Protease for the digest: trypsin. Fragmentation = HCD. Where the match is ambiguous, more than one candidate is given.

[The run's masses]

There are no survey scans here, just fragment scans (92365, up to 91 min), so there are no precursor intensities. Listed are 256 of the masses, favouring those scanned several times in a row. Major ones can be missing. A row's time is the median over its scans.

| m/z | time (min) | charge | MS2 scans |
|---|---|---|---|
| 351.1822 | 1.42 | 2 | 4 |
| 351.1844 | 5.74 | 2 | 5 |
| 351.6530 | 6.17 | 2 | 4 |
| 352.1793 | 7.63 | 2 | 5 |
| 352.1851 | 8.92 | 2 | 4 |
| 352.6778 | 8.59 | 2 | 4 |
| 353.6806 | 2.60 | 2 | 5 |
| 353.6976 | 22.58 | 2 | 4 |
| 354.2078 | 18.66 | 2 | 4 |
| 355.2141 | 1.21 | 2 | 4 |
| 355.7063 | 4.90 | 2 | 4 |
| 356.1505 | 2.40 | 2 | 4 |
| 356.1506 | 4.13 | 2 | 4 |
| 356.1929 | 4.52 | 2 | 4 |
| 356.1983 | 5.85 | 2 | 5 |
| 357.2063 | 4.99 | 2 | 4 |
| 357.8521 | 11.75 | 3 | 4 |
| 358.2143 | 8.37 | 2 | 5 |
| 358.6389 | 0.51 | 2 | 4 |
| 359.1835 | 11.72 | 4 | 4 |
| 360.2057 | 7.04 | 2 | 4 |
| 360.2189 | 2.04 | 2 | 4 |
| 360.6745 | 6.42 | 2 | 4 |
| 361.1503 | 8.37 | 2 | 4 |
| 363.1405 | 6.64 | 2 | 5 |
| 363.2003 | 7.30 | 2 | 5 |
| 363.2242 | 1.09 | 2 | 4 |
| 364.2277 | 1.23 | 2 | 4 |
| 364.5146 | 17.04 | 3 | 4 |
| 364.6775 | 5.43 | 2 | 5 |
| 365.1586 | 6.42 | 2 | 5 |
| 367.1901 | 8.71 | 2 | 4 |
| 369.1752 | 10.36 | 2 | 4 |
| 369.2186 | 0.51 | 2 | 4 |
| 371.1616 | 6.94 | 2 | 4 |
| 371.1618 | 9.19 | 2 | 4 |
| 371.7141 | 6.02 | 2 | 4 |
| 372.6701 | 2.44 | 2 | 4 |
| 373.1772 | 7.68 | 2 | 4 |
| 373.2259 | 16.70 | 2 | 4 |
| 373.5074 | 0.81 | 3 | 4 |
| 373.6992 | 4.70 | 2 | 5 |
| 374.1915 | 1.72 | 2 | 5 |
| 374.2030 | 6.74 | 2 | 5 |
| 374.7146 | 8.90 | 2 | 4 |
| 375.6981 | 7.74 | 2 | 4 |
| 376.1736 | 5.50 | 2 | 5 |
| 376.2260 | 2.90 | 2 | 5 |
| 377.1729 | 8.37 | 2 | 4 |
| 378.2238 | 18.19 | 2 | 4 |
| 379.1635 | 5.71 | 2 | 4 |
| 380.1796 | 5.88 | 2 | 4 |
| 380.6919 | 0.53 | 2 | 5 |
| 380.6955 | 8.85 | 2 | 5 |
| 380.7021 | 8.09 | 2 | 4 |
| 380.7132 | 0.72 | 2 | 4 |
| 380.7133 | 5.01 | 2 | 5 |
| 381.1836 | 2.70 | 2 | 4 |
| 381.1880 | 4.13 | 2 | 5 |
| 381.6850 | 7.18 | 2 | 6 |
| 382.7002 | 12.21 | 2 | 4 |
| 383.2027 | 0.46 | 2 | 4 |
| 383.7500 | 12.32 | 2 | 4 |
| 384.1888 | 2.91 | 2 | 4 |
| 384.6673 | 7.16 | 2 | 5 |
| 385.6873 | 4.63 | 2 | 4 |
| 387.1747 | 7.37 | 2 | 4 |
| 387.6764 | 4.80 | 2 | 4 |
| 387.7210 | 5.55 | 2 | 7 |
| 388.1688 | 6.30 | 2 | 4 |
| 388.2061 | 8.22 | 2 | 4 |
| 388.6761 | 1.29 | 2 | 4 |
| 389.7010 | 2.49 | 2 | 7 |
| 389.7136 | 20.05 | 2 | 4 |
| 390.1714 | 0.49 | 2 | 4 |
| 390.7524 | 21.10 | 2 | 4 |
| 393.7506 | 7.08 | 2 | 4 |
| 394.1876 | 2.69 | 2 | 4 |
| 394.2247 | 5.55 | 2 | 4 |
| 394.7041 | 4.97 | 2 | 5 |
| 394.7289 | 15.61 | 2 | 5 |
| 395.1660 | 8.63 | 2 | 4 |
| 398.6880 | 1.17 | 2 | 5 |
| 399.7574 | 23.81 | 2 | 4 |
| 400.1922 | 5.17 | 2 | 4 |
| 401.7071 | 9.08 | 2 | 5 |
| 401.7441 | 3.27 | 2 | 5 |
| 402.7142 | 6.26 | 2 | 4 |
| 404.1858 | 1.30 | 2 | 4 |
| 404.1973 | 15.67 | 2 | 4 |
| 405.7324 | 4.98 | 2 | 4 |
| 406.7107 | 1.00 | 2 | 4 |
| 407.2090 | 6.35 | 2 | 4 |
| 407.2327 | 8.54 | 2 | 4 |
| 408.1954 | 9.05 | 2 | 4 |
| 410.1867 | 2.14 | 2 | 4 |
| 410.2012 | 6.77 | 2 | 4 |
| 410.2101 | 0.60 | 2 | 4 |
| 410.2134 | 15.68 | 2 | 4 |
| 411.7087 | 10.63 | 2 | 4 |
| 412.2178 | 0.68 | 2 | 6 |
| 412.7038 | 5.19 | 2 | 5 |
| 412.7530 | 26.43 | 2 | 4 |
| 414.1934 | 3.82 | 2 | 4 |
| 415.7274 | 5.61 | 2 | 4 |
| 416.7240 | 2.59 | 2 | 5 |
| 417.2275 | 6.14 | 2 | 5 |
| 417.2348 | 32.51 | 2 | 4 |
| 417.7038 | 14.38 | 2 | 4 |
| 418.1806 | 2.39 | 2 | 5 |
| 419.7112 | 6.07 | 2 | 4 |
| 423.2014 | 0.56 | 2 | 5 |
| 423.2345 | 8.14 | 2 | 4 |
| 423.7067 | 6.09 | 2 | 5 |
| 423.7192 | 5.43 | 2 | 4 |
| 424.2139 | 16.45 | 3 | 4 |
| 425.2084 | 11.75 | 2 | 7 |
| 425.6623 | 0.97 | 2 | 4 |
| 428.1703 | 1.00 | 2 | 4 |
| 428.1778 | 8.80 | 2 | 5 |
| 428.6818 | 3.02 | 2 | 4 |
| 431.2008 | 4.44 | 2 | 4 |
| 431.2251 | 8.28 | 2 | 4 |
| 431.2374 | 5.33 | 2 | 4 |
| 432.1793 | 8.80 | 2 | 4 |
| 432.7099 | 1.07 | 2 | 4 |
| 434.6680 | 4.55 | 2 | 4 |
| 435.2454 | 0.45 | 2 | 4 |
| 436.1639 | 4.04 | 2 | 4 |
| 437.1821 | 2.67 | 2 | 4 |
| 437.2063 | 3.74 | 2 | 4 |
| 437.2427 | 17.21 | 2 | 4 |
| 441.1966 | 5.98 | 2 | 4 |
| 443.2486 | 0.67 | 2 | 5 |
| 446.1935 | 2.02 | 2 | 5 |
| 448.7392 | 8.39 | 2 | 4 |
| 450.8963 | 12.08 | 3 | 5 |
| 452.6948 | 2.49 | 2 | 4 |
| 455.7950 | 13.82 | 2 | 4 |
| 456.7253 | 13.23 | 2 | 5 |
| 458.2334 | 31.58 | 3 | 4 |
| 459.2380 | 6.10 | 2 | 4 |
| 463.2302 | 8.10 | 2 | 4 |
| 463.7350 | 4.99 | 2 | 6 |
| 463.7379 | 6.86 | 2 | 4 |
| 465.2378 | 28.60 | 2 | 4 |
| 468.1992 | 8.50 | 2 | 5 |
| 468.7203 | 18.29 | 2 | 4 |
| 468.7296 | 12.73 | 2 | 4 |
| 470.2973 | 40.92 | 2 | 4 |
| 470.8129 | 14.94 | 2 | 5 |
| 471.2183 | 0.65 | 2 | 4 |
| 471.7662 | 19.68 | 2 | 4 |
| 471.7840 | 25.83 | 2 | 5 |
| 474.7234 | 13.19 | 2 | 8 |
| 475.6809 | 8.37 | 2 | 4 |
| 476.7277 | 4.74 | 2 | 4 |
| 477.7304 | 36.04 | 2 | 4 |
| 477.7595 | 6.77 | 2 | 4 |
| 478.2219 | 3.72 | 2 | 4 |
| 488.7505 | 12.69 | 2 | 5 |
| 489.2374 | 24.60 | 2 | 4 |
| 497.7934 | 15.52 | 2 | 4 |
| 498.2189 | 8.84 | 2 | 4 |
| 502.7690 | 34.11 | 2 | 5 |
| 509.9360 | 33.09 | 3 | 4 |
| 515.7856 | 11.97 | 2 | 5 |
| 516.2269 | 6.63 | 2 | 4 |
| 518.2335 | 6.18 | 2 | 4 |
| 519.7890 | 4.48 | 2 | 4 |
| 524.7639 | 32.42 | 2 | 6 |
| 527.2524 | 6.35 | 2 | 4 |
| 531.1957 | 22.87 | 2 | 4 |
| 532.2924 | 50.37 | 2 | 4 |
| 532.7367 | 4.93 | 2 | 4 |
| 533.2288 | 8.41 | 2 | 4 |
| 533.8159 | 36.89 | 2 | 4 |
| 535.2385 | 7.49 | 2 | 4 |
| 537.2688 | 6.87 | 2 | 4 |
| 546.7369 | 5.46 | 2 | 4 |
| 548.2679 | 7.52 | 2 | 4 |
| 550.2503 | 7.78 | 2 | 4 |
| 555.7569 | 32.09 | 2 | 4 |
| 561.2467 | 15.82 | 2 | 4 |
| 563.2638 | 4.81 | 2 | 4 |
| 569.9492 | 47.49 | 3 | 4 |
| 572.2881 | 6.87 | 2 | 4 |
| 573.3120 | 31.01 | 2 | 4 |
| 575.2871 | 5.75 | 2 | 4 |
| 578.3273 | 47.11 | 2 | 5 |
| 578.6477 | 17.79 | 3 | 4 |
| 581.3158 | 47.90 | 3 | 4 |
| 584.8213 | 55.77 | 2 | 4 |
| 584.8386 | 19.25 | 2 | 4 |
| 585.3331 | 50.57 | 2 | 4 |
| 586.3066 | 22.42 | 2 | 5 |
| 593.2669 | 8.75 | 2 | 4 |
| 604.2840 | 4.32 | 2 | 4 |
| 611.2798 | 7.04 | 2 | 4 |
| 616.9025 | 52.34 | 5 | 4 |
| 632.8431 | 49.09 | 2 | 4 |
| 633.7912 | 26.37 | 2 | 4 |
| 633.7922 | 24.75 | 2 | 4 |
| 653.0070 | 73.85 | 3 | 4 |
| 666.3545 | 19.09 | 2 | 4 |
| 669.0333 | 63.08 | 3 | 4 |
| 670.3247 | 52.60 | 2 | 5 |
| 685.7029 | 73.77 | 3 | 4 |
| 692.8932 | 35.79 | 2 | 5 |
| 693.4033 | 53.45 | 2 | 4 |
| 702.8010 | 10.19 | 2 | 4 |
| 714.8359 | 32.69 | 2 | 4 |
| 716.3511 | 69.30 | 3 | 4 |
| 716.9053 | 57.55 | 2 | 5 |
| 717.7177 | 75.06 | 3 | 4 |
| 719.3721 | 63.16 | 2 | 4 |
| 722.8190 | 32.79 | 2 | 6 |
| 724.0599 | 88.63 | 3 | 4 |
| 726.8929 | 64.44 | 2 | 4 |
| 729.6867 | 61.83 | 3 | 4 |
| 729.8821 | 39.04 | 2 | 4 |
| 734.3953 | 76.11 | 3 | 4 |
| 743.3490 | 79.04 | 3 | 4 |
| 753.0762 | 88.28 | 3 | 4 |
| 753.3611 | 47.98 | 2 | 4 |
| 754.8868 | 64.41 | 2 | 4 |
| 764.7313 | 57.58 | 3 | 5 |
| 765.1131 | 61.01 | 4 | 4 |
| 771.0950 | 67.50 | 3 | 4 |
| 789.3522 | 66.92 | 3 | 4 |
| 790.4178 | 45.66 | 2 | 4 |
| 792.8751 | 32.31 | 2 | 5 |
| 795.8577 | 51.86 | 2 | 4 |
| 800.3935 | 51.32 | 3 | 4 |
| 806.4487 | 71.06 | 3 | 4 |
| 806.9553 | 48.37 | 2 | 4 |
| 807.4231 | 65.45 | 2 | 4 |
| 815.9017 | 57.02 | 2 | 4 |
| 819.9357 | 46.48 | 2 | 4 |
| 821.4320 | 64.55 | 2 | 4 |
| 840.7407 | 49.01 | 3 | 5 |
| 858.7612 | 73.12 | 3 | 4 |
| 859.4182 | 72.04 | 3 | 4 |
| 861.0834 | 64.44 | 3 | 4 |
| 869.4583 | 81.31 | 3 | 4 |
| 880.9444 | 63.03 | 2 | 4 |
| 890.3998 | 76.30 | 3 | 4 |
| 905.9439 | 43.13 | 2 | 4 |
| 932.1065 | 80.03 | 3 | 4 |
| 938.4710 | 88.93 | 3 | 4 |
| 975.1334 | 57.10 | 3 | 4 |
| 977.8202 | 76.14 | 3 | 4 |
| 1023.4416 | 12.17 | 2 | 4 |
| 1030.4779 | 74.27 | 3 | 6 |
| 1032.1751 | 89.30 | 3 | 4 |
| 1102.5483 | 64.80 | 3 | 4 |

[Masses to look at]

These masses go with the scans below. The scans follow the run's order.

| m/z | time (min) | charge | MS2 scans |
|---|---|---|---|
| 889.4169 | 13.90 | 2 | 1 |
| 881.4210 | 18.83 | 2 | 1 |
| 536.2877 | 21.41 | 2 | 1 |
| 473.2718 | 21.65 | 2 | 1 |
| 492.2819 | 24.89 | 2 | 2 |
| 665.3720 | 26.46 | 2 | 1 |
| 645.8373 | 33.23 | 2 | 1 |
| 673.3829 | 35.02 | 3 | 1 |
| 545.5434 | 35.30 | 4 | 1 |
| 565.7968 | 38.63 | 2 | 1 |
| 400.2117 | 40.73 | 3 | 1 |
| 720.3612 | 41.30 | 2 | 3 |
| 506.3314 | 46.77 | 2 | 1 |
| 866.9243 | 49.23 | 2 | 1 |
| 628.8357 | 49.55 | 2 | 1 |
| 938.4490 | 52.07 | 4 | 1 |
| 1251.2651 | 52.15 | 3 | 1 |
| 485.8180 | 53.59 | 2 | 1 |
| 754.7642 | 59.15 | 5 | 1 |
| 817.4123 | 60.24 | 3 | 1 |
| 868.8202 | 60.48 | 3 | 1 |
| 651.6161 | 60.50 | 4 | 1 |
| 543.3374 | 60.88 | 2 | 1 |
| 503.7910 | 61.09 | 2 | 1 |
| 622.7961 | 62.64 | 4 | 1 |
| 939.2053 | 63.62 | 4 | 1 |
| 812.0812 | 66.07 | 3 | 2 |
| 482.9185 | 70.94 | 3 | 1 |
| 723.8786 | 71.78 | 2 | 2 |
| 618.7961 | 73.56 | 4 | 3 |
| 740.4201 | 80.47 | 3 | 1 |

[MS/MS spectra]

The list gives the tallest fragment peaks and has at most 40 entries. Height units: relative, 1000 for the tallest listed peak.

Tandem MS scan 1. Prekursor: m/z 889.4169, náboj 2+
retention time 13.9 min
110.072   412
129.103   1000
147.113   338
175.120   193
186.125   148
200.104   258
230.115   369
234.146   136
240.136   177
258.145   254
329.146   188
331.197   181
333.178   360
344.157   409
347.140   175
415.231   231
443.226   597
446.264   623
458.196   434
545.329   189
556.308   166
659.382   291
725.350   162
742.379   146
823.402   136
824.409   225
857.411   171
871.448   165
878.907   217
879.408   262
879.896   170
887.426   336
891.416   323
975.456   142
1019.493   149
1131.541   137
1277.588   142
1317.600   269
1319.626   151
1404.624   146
Plausible peptides:
1. AQEVM(+15.99)KQEDAEDLQK: 60%
Peaks accounted for: 129.10 is y1-18 | 147.11 is y1 | 200.10 is b2 | 258.15 is y2-17 | 329.15 is b3 | 725.35 is y12(2+)

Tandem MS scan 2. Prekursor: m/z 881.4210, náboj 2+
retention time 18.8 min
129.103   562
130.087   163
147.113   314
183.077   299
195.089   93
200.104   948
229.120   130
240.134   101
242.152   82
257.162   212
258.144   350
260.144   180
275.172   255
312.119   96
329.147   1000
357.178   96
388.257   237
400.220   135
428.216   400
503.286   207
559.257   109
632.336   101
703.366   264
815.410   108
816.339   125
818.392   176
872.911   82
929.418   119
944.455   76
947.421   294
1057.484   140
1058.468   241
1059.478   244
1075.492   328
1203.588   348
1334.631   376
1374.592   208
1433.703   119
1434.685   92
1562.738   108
Plausible peptides:
1. AQEVMKQEDAEDLQK: 99%
Peaks accounted for: 129.10 is y1-18 | 130.09 is y1-17 | 147.11 is y1 | 183.08 is b2-17 | 200.10 is b2 | 229.12 is internal EV | 242.15 is internal LQ | 257.16 is y2-18 | 258.14 is y2-17 | 260.14 is internal MK | 275.17 is y2 | 312.12 is b3-17 | 329.15 is b3 | 357.18 is internal QEV | 388.26 is y3 | 400.22 is a4 | 428.22 is b4 | 503.29 is y4 | 559.26 is b5 | 703.37 is y6 | 815.41 is b7 | 818.39 is y7 | 872.91 is p-17(2+) | 929.42 is y8-18 | 944.46 is b8 | 1057.48 is y9-18 | 1058.47 is y9-17 | 1059.48 is b9 | 1075.49 is y9 | 1203.59 is y10 | 1334.63 is y11 | 1374.59 is b12 | 1433.70 is y12 | 1562.74 is y13

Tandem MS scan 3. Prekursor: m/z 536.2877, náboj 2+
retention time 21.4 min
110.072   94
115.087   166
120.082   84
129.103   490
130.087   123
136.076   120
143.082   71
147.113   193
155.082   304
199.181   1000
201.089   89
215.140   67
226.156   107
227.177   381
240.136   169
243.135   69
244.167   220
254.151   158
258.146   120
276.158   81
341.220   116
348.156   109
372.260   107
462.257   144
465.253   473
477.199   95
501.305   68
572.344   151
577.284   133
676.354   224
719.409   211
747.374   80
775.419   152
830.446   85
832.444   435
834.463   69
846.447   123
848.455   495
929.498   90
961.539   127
Plausible peptides:
1. AAPGVVDTVDK: 99%
Peaks accounted for: 115.09 is a2 | 129.10 is y1-18 | 130.09 is y1-17 | 143.08 is b2 | 147.11 is y1 | 240.14 is b3 | 254.15 is internal PGV | 462.26 is y4 | 465.25 is y9(2+) | 577.28 is y5 | 676.35 is y6 | 775.42 is y7 | 832.44 is y8 | 929.50 is y9

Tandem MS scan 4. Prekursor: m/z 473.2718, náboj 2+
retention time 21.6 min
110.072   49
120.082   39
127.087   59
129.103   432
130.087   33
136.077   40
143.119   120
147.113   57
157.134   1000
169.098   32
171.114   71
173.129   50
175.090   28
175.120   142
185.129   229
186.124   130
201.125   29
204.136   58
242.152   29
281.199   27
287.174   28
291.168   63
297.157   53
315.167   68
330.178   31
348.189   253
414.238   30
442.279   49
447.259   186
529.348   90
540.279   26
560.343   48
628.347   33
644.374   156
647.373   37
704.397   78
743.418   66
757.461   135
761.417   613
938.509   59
Plausible peptides:
1. ALGGSIVGSGK: 99%
Peaks accounted for: 129.10 is y1-18 | 130.09 is y1-17 | 143.12 is internal LG-28 | 147.11 is y1 | 157.13 is a2 | 171.11 is internal LG | 173.13 is internal SI-28 | 185.13 is b2 | 186.12 is y2-18 | 201.13 is internal SI | 204.14 is y2 | 242.15 is b3 | 291.17 is y3 | 315.17 is internal LGGS | 330.18 is y4-18 | 348.19 is y4 | 447.26 is y5 | 560.34 is y6 | 647.37 is y7 | 704.40 is y8 | 761.42 is y9

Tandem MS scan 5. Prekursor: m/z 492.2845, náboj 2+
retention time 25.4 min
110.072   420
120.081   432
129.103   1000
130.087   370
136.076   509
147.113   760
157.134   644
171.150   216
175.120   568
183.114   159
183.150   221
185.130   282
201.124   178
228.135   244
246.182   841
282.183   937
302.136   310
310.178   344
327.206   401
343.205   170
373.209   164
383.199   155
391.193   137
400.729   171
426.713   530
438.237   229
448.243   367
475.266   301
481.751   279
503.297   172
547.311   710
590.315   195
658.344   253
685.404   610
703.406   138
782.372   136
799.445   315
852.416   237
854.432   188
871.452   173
Plausible peptides:
1. AINPLAQTR: 98%
Peaks accounted for: 157.13 is a2 | 175.12 is y1 | 185.13 is b2 | 343.21 is y6(2+) | 475.27 is y4 | 685.40 is y6 | 799.45 is y7

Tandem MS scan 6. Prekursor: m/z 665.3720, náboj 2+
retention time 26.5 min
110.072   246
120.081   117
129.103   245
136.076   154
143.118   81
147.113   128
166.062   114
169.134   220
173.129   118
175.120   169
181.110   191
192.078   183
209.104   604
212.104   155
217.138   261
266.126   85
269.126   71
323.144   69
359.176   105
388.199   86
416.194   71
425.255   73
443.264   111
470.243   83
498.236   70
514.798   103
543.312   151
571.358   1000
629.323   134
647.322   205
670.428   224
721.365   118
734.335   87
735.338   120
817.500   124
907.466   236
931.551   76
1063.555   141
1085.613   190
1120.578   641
Plausible peptides:
1. IMGPNFVPGQK(+14.02)K: 80%
Peaks accounted for: 120.08 is imm(F) | 129.10 is y1-18 | 147.11 is y1 | 217.14 is a2 | 269.13 is internal GPN | 359.18 is internal PNF | 416.19 is internal GPNF | 425.26 is internal PGQK(+14.02) | 514.80 is y9(2+) | 543.31 is y10(2+) | 571.36 is y5 | 670.43 is y6 | 817.50 is y7 | 931.55 is y8 | 1085.61 is y10

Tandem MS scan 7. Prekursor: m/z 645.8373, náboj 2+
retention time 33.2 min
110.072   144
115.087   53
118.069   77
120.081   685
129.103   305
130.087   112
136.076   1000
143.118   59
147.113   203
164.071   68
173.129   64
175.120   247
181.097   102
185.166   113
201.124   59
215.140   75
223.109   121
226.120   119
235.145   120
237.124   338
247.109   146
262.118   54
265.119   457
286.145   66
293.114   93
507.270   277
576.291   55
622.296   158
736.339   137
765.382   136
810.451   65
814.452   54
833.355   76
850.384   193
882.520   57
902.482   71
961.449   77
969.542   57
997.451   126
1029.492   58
Plausible peptides:
1. ASYSGPLSGPLNK: 90%
Peaks accounted for: 129.10 is y1-18 | 130.09 is y1-17 | 136.08 is imm(Y) | 147.11 is y1 | 882.52 is y9 | 969.54 is y10

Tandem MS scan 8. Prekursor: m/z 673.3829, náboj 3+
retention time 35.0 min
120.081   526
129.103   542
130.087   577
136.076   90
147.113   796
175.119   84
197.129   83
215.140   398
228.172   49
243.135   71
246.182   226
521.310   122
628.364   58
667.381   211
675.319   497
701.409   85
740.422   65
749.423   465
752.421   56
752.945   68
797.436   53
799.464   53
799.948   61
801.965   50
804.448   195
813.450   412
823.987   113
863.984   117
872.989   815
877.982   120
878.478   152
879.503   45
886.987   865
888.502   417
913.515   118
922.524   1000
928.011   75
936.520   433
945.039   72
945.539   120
Plausible peptides: none found

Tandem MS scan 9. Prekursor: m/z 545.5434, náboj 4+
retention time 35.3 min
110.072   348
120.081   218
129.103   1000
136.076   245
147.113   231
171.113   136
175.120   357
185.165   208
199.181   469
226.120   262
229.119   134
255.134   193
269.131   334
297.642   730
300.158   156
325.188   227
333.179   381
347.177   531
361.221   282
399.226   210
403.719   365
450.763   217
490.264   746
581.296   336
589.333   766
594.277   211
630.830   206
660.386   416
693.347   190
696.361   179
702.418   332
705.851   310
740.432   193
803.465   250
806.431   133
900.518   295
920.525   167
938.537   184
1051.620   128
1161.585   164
Plausible peptides:
1. RQDHGVLLVGYGSHGFAPIR: 90%
Peaks accounted for: 110.07 is imm(H) | 120.08 is imm(F) | 136.08 is imm(Y) | 175.12 is y1 | 269.13 is b4(2+) | 297.64 is b5(2+) | 347.18 is b6(2+) | 399.23 is y7(2+) | 403.72 is b7(2+) | 581.30 is y11(2+) | 594.28 is b5 | 630.83 is y12(2+) | 660.39 is y6 | 693.35 is b6 | 806.43 is b7 | 1161.59 is y11

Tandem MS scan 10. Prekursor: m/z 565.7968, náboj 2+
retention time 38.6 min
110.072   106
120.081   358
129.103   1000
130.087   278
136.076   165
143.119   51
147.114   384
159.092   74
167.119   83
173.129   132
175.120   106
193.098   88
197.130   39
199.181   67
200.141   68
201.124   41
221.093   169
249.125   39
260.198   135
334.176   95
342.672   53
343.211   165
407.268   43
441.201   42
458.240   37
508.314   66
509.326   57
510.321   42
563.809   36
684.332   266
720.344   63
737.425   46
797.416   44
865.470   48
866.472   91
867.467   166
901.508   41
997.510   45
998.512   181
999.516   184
Plausible peptides:
1. GYLLPEDPAR: 99%
Peaks accounted for: 136.08 is imm(Y) | 175.12 is y1 | 193.10 is a2 | 221.09 is b2 | 334.18 is b3 | 342.67 is y6(2+) | 343.21 is y3 | 458.24 is y4 | 684.33 is y6 | 797.42 is y7

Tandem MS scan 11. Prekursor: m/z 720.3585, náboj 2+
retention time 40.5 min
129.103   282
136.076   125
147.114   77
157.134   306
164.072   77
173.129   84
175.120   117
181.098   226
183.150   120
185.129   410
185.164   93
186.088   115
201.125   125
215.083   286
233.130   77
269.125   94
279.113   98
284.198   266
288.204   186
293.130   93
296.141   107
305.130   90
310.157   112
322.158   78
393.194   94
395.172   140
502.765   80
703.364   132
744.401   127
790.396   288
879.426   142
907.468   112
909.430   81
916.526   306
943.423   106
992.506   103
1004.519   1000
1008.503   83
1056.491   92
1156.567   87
Plausible peptides:
1. GQFVVGYQPMASR: 75%
Peaks accounted for: 136.08 is imm(Y) | 175.12 is y1 | 186.09 is b2 | 909.43 is y8 | 1008.50 is y9

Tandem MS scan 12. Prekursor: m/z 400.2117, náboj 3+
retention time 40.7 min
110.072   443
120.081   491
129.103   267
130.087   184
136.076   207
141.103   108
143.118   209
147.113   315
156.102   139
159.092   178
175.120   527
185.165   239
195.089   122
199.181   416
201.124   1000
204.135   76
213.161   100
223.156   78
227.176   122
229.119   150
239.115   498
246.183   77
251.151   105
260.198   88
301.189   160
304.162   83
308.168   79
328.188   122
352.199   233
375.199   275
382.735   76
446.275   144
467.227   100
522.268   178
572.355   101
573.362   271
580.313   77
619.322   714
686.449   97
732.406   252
Plausible peptides:
1. DITHLPFAER: 99%
Peaks accounted for: 110.07 is imm(H) | 120.08 is imm(F) | 175.12 is y1 | 201.12 is a2 | 223.16 is internal HL-28 | 229.12 is b2 | 239.12 is internal TH | 251.15 is internal HL | 304.16 is y2 | 352.20 is internal ITH | 375.20 is y3 | 467.23 is b4 | 522.27 is y4 | 580.31 is b5 | 619.32 is y5 | 732.41 is y6

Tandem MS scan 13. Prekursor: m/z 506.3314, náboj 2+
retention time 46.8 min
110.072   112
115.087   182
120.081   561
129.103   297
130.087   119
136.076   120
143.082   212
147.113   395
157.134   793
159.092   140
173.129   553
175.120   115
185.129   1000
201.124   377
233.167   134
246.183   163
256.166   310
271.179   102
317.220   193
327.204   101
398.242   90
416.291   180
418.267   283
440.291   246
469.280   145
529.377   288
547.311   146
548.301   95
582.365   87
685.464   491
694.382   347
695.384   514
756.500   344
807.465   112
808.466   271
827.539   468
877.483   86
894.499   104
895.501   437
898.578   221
Plausible peptides:
1. LAAAGVLGIVK: 99%
Peaks accounted for: 115.09 is internal AA-28 | 129.10 is y1-18 | 130.09 is y1-17 | 143.08 is internal AA | 147.11 is y1 | 157.13 is a2 | 185.13 is b2 | 246.18 is y2 | 256.17 is b3 | 327.20 is b4 | 416.29 is y4 | 529.38 is y5 | 685.46 is y7 | 756.50 is y8 | 827.54 is y9 | 898.58 is y10

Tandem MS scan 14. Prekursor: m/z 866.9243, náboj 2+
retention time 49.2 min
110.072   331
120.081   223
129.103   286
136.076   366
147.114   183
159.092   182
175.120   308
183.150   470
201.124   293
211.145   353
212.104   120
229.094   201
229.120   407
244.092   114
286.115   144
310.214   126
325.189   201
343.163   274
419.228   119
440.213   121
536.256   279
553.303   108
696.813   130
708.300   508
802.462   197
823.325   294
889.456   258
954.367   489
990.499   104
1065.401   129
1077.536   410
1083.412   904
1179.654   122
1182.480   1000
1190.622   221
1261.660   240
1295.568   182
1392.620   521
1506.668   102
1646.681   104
Plausible peptides:
1. NNGWAISTPVNEQFR: 99%
Peaks accounted for: 120.08 is imm(F) | 159.09 is imm(W) | 175.12 is y1 | 229.09 is b2 | 286.12 is b3 | 889.46 is y7 | 990.50 is y8 | 1077.54 is y9 | 1190.62 is y10 | 1261.66 is y11
Probably mixed in: VENPIVEMDGDEMTR (2+, m/z 867.89): 229.12 is b2 | 343.16 is b3 | 440.21 is b4 | 553.30 is b5 | 708.30 is y6 | 823.33 is y7 | 954.37 is y8 | 1083.41 is y9 | 1182.48 is y10 | 1295.57 is y11 | 1392.62 is y12 | 1506.67 is y13

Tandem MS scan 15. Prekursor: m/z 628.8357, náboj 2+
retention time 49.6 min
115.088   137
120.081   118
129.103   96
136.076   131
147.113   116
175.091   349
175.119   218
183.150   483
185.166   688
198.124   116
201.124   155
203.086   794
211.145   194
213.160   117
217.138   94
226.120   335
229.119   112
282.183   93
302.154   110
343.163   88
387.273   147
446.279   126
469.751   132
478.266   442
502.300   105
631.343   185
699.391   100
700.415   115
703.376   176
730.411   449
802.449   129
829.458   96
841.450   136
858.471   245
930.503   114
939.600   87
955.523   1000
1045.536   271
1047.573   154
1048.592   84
Plausible peptides:
1. MAVPQVEDIVR: 99%
Peaks accounted for: 175.09 is a2 | 175.12 is y1 | 185.17 is internal IV-28 | 198.12 is internal PQ-28 | 201.12 is internal VE-28 | 203.09 is b2 | 213.16 is internal IV | 226.12 is internal PQ | 229.12 is internal VE | 302.15 is b3 | 387.27 is y3 | 469.75 is y8-17(2+) | 478.27 is y8(2+) | 502.30 is y4 | 631.34 is y5 | 730.41 is y6 | 841.45 is y7-17 | 858.47 is y7 | 955.52 is y8

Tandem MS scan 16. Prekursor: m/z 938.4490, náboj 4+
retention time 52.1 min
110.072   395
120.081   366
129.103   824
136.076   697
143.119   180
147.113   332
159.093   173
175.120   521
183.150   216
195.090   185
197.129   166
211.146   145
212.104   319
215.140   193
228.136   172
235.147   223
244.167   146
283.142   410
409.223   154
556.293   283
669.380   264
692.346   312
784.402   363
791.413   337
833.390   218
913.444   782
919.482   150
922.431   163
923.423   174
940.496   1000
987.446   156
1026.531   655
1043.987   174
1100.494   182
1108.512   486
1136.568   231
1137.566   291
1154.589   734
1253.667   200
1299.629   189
Plausible peptides:
1. VYGSSHSSQFQEHKNEQIEPNAVQIEDIFSFR: 90%
Peaks accounted for: 110.07 is imm(H) | 120.08 is imm(F) | 136.08 is imm(Y) | 175.12 is y1 | 212.10 is internal PN | 228.14 is internal VQ | 235.15 is a2 | 283.14 is internal PNA | 409.22 is y3 | 556.29 is y4 | 669.38 is y5 | 784.40 is y6 | 833.39 is b22(3+) | 913.44 is y7 | 923.42 is b16(2+) | 987.45 is b17(2+) | 1026.53 is y8 | 1043.99 is b18(2+) | 1108.51 is b19(2+) | 1136.57 is y9-18 | 1137.57 is y9-17 | 1154.59 is y9 | 1253.67 is y10

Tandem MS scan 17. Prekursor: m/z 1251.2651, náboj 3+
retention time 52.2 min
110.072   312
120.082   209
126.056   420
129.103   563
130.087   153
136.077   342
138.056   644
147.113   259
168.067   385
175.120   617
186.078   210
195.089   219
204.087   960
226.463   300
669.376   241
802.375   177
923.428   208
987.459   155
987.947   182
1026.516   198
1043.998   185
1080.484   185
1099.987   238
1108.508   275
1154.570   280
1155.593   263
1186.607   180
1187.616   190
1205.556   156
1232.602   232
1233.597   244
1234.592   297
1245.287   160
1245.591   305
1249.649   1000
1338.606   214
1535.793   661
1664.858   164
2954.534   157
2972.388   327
Plausible peptides:
1. VYGSSHSSQFQEHKNEQIEPNAVQIEDIFSFR with an M+1 precursor: 90%
Peaks accounted for: 110.07 is imm(H) | 120.08 is imm(F) | 136.08 is imm(Y) | 175.12 is y1 | 669.38 is y5 | 923.43 is b16(2+) | 987.46 is b17(2+) | 1026.52 is y8 | 1044.00 is b18(2+) | 1080.48 is b10 | 1099.99 is b19-17(2+) | 1108.51 is b19(2+) | 1154.57 is y9 | 1205.56 is b21-17(2+) | 1245.29 is p-17(3+) | 1535.79 is y13 | 1664.86 is y14

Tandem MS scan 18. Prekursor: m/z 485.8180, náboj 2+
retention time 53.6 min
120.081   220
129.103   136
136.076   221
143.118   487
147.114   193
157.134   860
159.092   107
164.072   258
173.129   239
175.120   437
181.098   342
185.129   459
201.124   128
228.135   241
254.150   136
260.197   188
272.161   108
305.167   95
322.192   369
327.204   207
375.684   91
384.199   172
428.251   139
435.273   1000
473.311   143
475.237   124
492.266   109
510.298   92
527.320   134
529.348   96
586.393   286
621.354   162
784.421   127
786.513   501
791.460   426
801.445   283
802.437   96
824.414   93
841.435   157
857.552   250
Plausible peptides:
1. LASILNVLK: 99%
Peaks accounted for: 129.10 is y1-18 | 147.11 is y1 | 157.13 is a2 | 185.13 is b2 | 254.15 is b3-18 | 260.20 is y2 | 272.16 is b3 | 327.20 is internal LNV | 428.25 is internal SILN | 473.31 is y4 | 586.39 is y5 | 786.51 is y7 | 857.55 is y8

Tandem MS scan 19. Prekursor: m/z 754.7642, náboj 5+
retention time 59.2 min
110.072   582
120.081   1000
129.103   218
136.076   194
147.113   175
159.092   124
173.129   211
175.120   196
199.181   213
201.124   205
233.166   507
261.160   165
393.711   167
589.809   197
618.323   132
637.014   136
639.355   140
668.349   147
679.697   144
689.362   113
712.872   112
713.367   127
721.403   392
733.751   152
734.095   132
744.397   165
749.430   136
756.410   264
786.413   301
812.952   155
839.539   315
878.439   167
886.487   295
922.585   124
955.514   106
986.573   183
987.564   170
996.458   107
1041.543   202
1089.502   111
Plausible peptides:
1. FLSIVYDHVINPGHWTEDM(+15.99)RDEALEPAELNSR: 60%
Peaks accounted for: 110.07 is imm(H) | 120.08 is imm(F) | 136.08 is imm(Y) | 159.09 is imm(W) | 173.13 is internal LS-28 | 175.12 is y1 | 201.12 is internal LS | 233.17 is a2 | 261.16 is b2 | 393.71 is y7(2+) | 618.32 is y5 | 689.36 is y6 | 786.41 is y7 | 996.46 is y17(2+) | 1089.50 is y18(2+)

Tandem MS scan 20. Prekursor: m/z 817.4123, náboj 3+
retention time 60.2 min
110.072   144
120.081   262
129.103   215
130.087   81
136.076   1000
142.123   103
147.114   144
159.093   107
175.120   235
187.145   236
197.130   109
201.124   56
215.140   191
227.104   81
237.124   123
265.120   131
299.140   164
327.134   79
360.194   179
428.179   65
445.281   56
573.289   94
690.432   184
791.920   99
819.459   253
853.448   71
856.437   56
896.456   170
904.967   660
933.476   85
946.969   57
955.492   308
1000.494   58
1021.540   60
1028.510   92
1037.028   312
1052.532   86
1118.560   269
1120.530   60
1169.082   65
Plausible peptides:
1. KGYEVLYM(+15.99)VDAIDEYSIGQLK: 90%
Peaks accounted for: 129.10 is y1-18 | 130.09 is y1-17 | 136.08 is imm(Y) | 147.11 is y1 | 445.28 is y4 | 853.45 is b7 | 1000.49 is b8 | 1052.53 is y9

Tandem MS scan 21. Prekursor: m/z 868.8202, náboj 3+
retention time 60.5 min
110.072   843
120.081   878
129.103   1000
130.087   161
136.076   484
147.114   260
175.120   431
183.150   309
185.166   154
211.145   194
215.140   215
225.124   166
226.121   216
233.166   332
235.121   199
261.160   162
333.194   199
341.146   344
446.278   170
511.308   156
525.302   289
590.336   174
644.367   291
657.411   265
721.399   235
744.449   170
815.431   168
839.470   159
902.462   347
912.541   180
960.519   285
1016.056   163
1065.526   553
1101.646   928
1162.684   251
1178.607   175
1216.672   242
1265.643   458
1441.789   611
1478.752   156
Plausible peptides:
1. KPPHIPEIHLPQDPFLQVASALR with an M+1 precursor: 90%
Peaks accounted for: 110.07 is imm(H) | 120.08 is imm(F) | 175.12 is y1 | 183.15 is internal IP-28 | 211.15 is internal IP | 226.12 is internal PQ | 233.17 is internal FL-28 | 235.12 is internal PH | 261.16 is internal FL | 341.15 is internal PQD | 446.28 is y4 | 525.30 is b9(2+) | 590.34 is internal PEIHL | 721.40 is y13(2+) | 744.45 is y7 | 912.54 is b8 | 1016.06 is y18(2+) | 1101.65 is y10 | 1162.68 is b10 | 1216.67 is y11 | 1441.79 is y13

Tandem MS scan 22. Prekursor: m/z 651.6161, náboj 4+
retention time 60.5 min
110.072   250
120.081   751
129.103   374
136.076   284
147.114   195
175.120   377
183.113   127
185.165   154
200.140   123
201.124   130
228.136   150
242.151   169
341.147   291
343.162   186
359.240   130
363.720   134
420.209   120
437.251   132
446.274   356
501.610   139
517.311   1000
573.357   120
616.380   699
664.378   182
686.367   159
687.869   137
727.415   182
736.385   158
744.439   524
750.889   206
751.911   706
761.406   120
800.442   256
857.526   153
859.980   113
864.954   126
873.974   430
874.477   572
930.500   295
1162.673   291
Plausible peptides:
1. KPPHIPEIHLPQDPFLQVASALR: 99%
Peaks accounted for: 110.07 is imm(H) | 120.08 is imm(F) | 175.12 is y1 | 200.14 is internal QV-28 | 228.14 is internal QV | 242.15 is internal LQ | 341.15 is internal PQD | 359.24 is y3 | 363.72 is y7-18(2+) | 446.27 is y4 | 501.61 is b13(3+) | 517.31 is y5 | 573.36 is b5 | 616.38 is y6 | 727.42 is y7-17 | 744.44 is y7 | 751.91 is b13(2+) | 800.44 is b14(2+) | 857.53 is y8 | 873.97 is b15(2+) | 874.48 is b15(2+)+i | 1162.67 is b10

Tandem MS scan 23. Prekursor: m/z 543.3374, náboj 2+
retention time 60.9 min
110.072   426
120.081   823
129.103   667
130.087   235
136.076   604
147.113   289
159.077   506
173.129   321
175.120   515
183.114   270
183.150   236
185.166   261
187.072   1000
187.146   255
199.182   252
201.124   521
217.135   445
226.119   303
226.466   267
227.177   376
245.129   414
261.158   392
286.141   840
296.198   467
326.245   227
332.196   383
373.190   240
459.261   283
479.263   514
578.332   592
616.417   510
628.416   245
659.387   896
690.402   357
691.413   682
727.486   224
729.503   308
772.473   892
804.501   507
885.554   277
Plausible peptides:
1. VTILSLLGNR: 95%
Peaks accounted for: 173.13 is a2 | 175.12 is y1 | 183.11 is b2-18 | 201.12 is b2 | 296.20 is b3-18 | 659.39 is y6 | 772.47 is y7 | 885.55 is y8

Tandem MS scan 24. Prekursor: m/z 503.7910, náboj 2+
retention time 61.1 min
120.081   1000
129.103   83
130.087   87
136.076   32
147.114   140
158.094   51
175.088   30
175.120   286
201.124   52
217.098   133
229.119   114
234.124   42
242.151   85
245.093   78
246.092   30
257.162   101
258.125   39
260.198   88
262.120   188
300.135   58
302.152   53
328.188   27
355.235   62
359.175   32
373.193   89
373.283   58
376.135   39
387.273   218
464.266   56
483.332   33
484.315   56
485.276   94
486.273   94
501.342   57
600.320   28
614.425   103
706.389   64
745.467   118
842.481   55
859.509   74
Plausible peptides:
1. FNMLQLLK: 99%
Peaks accounted for: 120.08 is imm(F) | 129.10 is y1-18 | 130.09 is y1-17 | 147.11 is y1 | 234.12 is a2 | 242.15 is internal LQ | 245.09 is b2-17 | 246.09 is internal NM | 260.20 is y2 | 262.12 is b2 | 355.24 is internal LQL | 359.18 is internal NML | 373.19 is internal MLQ | 373.28 is y3 | 376.14 is b3-17 | 483.33 is y4-18 | 484.32 is y4-17 | 486.27 is internal MLQL | 501.34 is y4 | 614.43 is y5 | 745.47 is y6 | 842.48 is y7-17 | 859.51 is y7

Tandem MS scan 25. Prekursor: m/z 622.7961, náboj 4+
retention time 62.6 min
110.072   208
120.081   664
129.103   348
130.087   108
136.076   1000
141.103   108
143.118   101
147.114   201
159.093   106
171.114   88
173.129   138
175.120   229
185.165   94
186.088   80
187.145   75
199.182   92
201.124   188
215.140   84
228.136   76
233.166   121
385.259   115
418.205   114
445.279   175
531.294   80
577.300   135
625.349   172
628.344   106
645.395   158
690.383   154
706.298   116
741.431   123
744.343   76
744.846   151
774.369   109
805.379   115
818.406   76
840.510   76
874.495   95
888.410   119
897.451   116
Plausible peptides:
1. KGYEVLYM(+15.99)VDAIDEYSIGQLK with a calcium ion in place of two protons (+37.947 Da) (unlocalised): 40%
Peaks accounted for: 129.10 is y1-18 | 130.09 is y1-17 | 136.08 is imm(Y) | 147.11 is y1 | 445.28 is y4 | 577.30 is b5 | 645.40 is y6 | 690.38 is b6 | 744.85 is y13(2+)

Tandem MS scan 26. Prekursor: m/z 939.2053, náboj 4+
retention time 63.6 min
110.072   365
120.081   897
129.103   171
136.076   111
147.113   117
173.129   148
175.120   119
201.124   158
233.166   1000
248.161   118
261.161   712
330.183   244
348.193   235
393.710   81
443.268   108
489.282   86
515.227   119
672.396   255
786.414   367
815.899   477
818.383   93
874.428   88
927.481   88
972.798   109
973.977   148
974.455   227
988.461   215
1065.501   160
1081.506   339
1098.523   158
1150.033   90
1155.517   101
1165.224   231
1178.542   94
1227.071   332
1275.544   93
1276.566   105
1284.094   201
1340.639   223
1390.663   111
Plausible peptides:
1. FLSIVYDHVINPGHWTEDMRDEALEPAELNSR: 99%
Peaks accounted for: 110.07 is imm(H) | 120.08 is imm(F) | 136.08 is imm(Y) | 173.13 is internal LS-28 | 175.12 is y1 | 201.12 is internal LS | 233.17 is a2 | 261.16 is b2 | 330.18 is b3-18 | 348.19 is b3 | 393.71 is y7(2+) | 443.27 is b4-18 | 489.28 is y4 | 515.23 is internal VYDH | 786.41 is y7 | 815.90 is y14(2+) | 818.38 is y21(3+) | 972.80 is y25(3+) | 988.46 is y17(2+) | 1065.50 is y27(3+) | 1081.51 is y18(2+) | 1098.52 is y28(3+) | 1150.03 is y19(2+) | 1165.22 is y30(3+) | 1178.54 is y20(2+) | 1227.07 is y21(2+) | 1284.09 is y22(2+) | 1340.64 is y23(2+)

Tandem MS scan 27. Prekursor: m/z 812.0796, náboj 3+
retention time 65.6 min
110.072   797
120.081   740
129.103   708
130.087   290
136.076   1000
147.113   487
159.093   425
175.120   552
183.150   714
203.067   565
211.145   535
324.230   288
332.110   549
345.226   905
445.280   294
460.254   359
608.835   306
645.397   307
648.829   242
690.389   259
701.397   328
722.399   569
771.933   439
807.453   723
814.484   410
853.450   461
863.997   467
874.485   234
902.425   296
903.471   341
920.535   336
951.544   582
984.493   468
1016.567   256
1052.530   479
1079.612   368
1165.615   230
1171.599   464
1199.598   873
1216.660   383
Against scan 20, the neutral mass is about 16.00 Da lighter. Shared peaks include scan 20's b7, y1, y4 and y9. Moved by the same mass: that scan's b8 to 984.49.
Plausible peptides:
1. KGYEVLYMVDAIDEYSIGQLK: 90%
Peaks accounted for: 129.10 is y1-18 | 130.09 is y1-17 | 136.08 is imm(Y) | 147.11 is y1 | 445.28 is y4 | 460.25 is y8-18(2+) | 645.40 is y6 | 690.39 is b6 | 853.45 is b7 | 984.49 is b8 | 1052.53 is y9 | 1165.62 is y10

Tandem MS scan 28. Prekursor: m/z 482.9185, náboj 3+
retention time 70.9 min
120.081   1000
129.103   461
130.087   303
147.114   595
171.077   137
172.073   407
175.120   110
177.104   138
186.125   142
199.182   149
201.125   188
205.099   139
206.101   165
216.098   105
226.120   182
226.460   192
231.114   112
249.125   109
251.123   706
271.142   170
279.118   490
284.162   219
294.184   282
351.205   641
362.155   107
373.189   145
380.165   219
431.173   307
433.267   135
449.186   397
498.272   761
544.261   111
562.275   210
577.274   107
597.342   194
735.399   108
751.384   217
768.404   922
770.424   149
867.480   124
Plausible peptides:
1. MFTSIVGNVFGFK: 99%
Peaks accounted for: 120.08 is imm(F) | 129.10 is y1-18 | 130.09 is y1-17 | 147.11 is y1 | 172.07 is internal GN | 177.10 is internal FG-28 | 201.13 is internal SI | 205.10 is internal FG | 231.11 is internal FT-18 | 249.13 is internal FT | 251.12 is a2 | 271.14 is internal VGN | 279.12 is b2 | 294.18 is y2 | 351.21 is y3 | 362.16 is b3-18 | 380.17 is b3 | 449.19 is b4-18 | 498.27 is y4 | 562.28 is b5-18 | 597.34 is y5 | 751.38 is y7-17 | 768.40 is y7 | 867.48 is y8

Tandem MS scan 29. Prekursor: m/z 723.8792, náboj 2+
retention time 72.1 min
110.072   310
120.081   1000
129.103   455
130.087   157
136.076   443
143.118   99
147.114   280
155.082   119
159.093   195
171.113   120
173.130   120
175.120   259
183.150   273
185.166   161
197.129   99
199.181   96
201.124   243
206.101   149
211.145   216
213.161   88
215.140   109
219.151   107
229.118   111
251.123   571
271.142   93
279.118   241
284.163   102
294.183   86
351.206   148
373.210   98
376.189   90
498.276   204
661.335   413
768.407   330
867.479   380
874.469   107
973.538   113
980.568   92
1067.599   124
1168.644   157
Same neutral mass as scan 28, at another charge. Recurring here: that scan's b2, y1, y2, y3, y4, y7 and y8.
Plausible peptides:
1. MFTSIVGNVFGFK: 99%
Peaks accounted for: 120.08 is imm(F) | 129.10 is y1-18 | 130.09 is y1-17 | 147.11 is y1 | 173.13 is internal SI-28 | 185.17 is internal IV-28 | 201.12 is internal SI | 213.16 is internal IV | 251.12 is a2 | 271.14 is internal VGN | 279.12 is b2 | 294.18 is y2 | 351.21 is y3 | 498.28 is y4 | 661.34 is b6-18 | 768.41 is y7 | 867.48 is y8 | 980.57 is y9 | 1067.60 is y10 | 1168.64 is y11

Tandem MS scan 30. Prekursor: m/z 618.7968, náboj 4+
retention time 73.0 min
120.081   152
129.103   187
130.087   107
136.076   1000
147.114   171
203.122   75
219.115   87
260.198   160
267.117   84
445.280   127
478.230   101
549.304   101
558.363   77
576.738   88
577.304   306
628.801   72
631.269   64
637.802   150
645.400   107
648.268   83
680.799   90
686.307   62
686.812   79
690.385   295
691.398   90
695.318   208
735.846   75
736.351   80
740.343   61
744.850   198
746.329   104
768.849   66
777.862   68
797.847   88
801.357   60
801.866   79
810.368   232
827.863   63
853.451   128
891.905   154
Against scan 27, this peptide measures about 37.94 Da heavier. Shared peaks include scan 27's b6, b7, y1, y4 and y6.
Plausible peptides:
1. KGYEVLYMVDAIDEYSIGQLK, carrying a calcium ion in place of two protons (+37.947 Da) at an undetermined site: 90%
Peaks accounted for: 129.10 is y1-18 | 130.09 is y1-17 | 136.08 is imm(Y) | 147.11 is y1 | 260.20 is y2 | 445.28 is y4 | 478.23 is b4 | 549.30 is a5 | 558.36 is y5 | 577.30 is b5 | 628.80 is y11-18(2+) | 637.80 is y11(2+) | 645.40 is y6 | 686.31 is y12-18(2+) | 686.81 is y12-17(2+) | 690.39 is b6 | 695.32 is y12(2+) | 735.85 is y13-18(2+) | 736.35 is y13-18(2+)+i | 744.85 is y13(2+) | 801.87 is y14-17(2+) | 810.37 is y14(2+) | 853.45 is b7 | 891.91 is y15(2+)

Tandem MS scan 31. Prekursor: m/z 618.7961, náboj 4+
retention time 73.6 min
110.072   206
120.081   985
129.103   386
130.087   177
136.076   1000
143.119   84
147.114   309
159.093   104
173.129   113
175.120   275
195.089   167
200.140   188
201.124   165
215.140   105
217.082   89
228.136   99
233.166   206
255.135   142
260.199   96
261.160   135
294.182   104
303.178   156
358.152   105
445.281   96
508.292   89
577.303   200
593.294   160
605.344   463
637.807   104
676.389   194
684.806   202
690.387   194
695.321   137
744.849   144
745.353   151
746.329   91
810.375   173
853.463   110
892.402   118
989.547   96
Plausible peptides:
1. KGYEVLYMVDAIDEYSIGQLK, carrying a calcium ion in place of two protons (+37.947 Da) at an undetermined site: 40%
Peaks accounted for: 129.10 is y1-18 | 130.09 is y1-17 | 136.08 is imm(Y) | 147.11 is y1 | 260.20 is y2 | 445.28 is y4 | 577.30 is b5 | 637.81 is y11(2+) | 690.39 is b6 | 695.32 is y12(2+) | 744.85 is y13(2+) | 745.35 is y13(2+)+i | 810.38 is y14(2+)

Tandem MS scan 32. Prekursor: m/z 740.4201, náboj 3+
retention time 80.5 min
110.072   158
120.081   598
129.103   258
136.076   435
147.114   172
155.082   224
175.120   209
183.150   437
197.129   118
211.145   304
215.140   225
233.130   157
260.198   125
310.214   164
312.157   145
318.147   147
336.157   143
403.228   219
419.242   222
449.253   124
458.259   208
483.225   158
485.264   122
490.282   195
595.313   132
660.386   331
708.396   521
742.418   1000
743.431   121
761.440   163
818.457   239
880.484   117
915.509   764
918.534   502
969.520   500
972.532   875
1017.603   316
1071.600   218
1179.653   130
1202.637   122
Plausible peptides:
1. LPVDPSVPIVMVGPGTGLAPFR: 90%
Peaks accounted for: 120.08 is imm(F) | 155.08 is internal GP | 175.12 is y1 | 183.15 is a2 | 197.13 is internal PV | 211.15 is b2 | 310.21 is b3 | 312.16 is internal PVD | 419.24 is y3 | 449.25 is y9-18(2+) | 458.26 is y9(2+) | 490.28 is y4 | 595.31 is internal PVDPSV | 660.39 is y6 | 708.40 is b7 | 761.44 is y7 | 818.46 is y8 | 915.51 is y9 | 918.53 is b9 | 972.53 is y10 | 1017.60 is b10 | 1071.60 is y11 | 1202.64 is y12

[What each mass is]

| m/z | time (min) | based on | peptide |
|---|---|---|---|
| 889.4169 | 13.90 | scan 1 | AQEVM(+15.99)KQEDAEDLQK (uncertain) |
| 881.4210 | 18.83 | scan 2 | AQEVMKQEDAEDLQK |
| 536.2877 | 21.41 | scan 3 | AAPGVVDTVDK |
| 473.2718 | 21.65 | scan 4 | ALGGSIVGSGK |
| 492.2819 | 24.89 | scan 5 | AINPLAQTR |
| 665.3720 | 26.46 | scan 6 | IMGPNFVPGQK(+14.02)K (uncertain) |
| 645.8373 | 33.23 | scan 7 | ASYSGPLSGPLNK |
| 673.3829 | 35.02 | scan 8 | unknown |
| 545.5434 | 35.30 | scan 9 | RQDHGVLLVGYGSHGFAPIR |
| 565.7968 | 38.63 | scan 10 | GYLLPEDPAR |
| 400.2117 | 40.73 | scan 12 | DITHLPFAER |
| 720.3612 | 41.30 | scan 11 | GQFVVGYQPMASR (uncertain) |
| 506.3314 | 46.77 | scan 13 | LAAAGVLGIVK |
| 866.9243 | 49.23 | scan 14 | NNGWAISTPVNEQFR |
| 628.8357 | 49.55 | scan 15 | MAVPQVEDIVR |
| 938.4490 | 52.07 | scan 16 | VYGSSHSSQFQEHKNEQIEPNAVQIEDIFSFR |
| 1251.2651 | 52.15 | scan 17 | VYGSSHSSQFQEHKNEQIEPNAVQIEDIFSFR with an M+1 precursor |
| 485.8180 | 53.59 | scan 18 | LASILNVLK |
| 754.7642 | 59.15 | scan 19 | FLSIVYDHVINPGHWTEDM(+15.99)RDEALEPAELNSR (uncertain) |
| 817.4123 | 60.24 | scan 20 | KGYEVLYM(+15.99)VDAIDEYSIGQLK |
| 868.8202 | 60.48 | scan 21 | KPPHIPEIHLPQDPFLQVASALR with an M+1 precursor |
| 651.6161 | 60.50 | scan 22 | KPPHIPEIHLPQDPFLQVASALR |
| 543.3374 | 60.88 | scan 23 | VTILSLLGNR |
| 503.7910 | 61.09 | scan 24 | FNMLQLLK |
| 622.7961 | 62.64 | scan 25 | KGYEVLYM(+15.99)VDAIDEYSIGQLK, carrying a calcium ion in place of two protons (+37.947 Da) at an undetermined site (only a guess) |
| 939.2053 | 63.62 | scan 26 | FLSIVYDHVINPGHWTEDMRDEALEPAELNSR |
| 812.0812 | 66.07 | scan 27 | KGYEVLYMVDAIDEYSIGQLK |
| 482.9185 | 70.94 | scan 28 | MFTSIVGNVFGFK |
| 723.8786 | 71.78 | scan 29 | MFTSIVGNVFGFK |
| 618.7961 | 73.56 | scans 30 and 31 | KGYEVLYMVDAIDEYSIGQLK, carrying a calcium ion in place of two protons (+37.947 Da) at an undetermined site |
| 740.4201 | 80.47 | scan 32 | LPVDPSVPIVMVGPGTGLAPFR |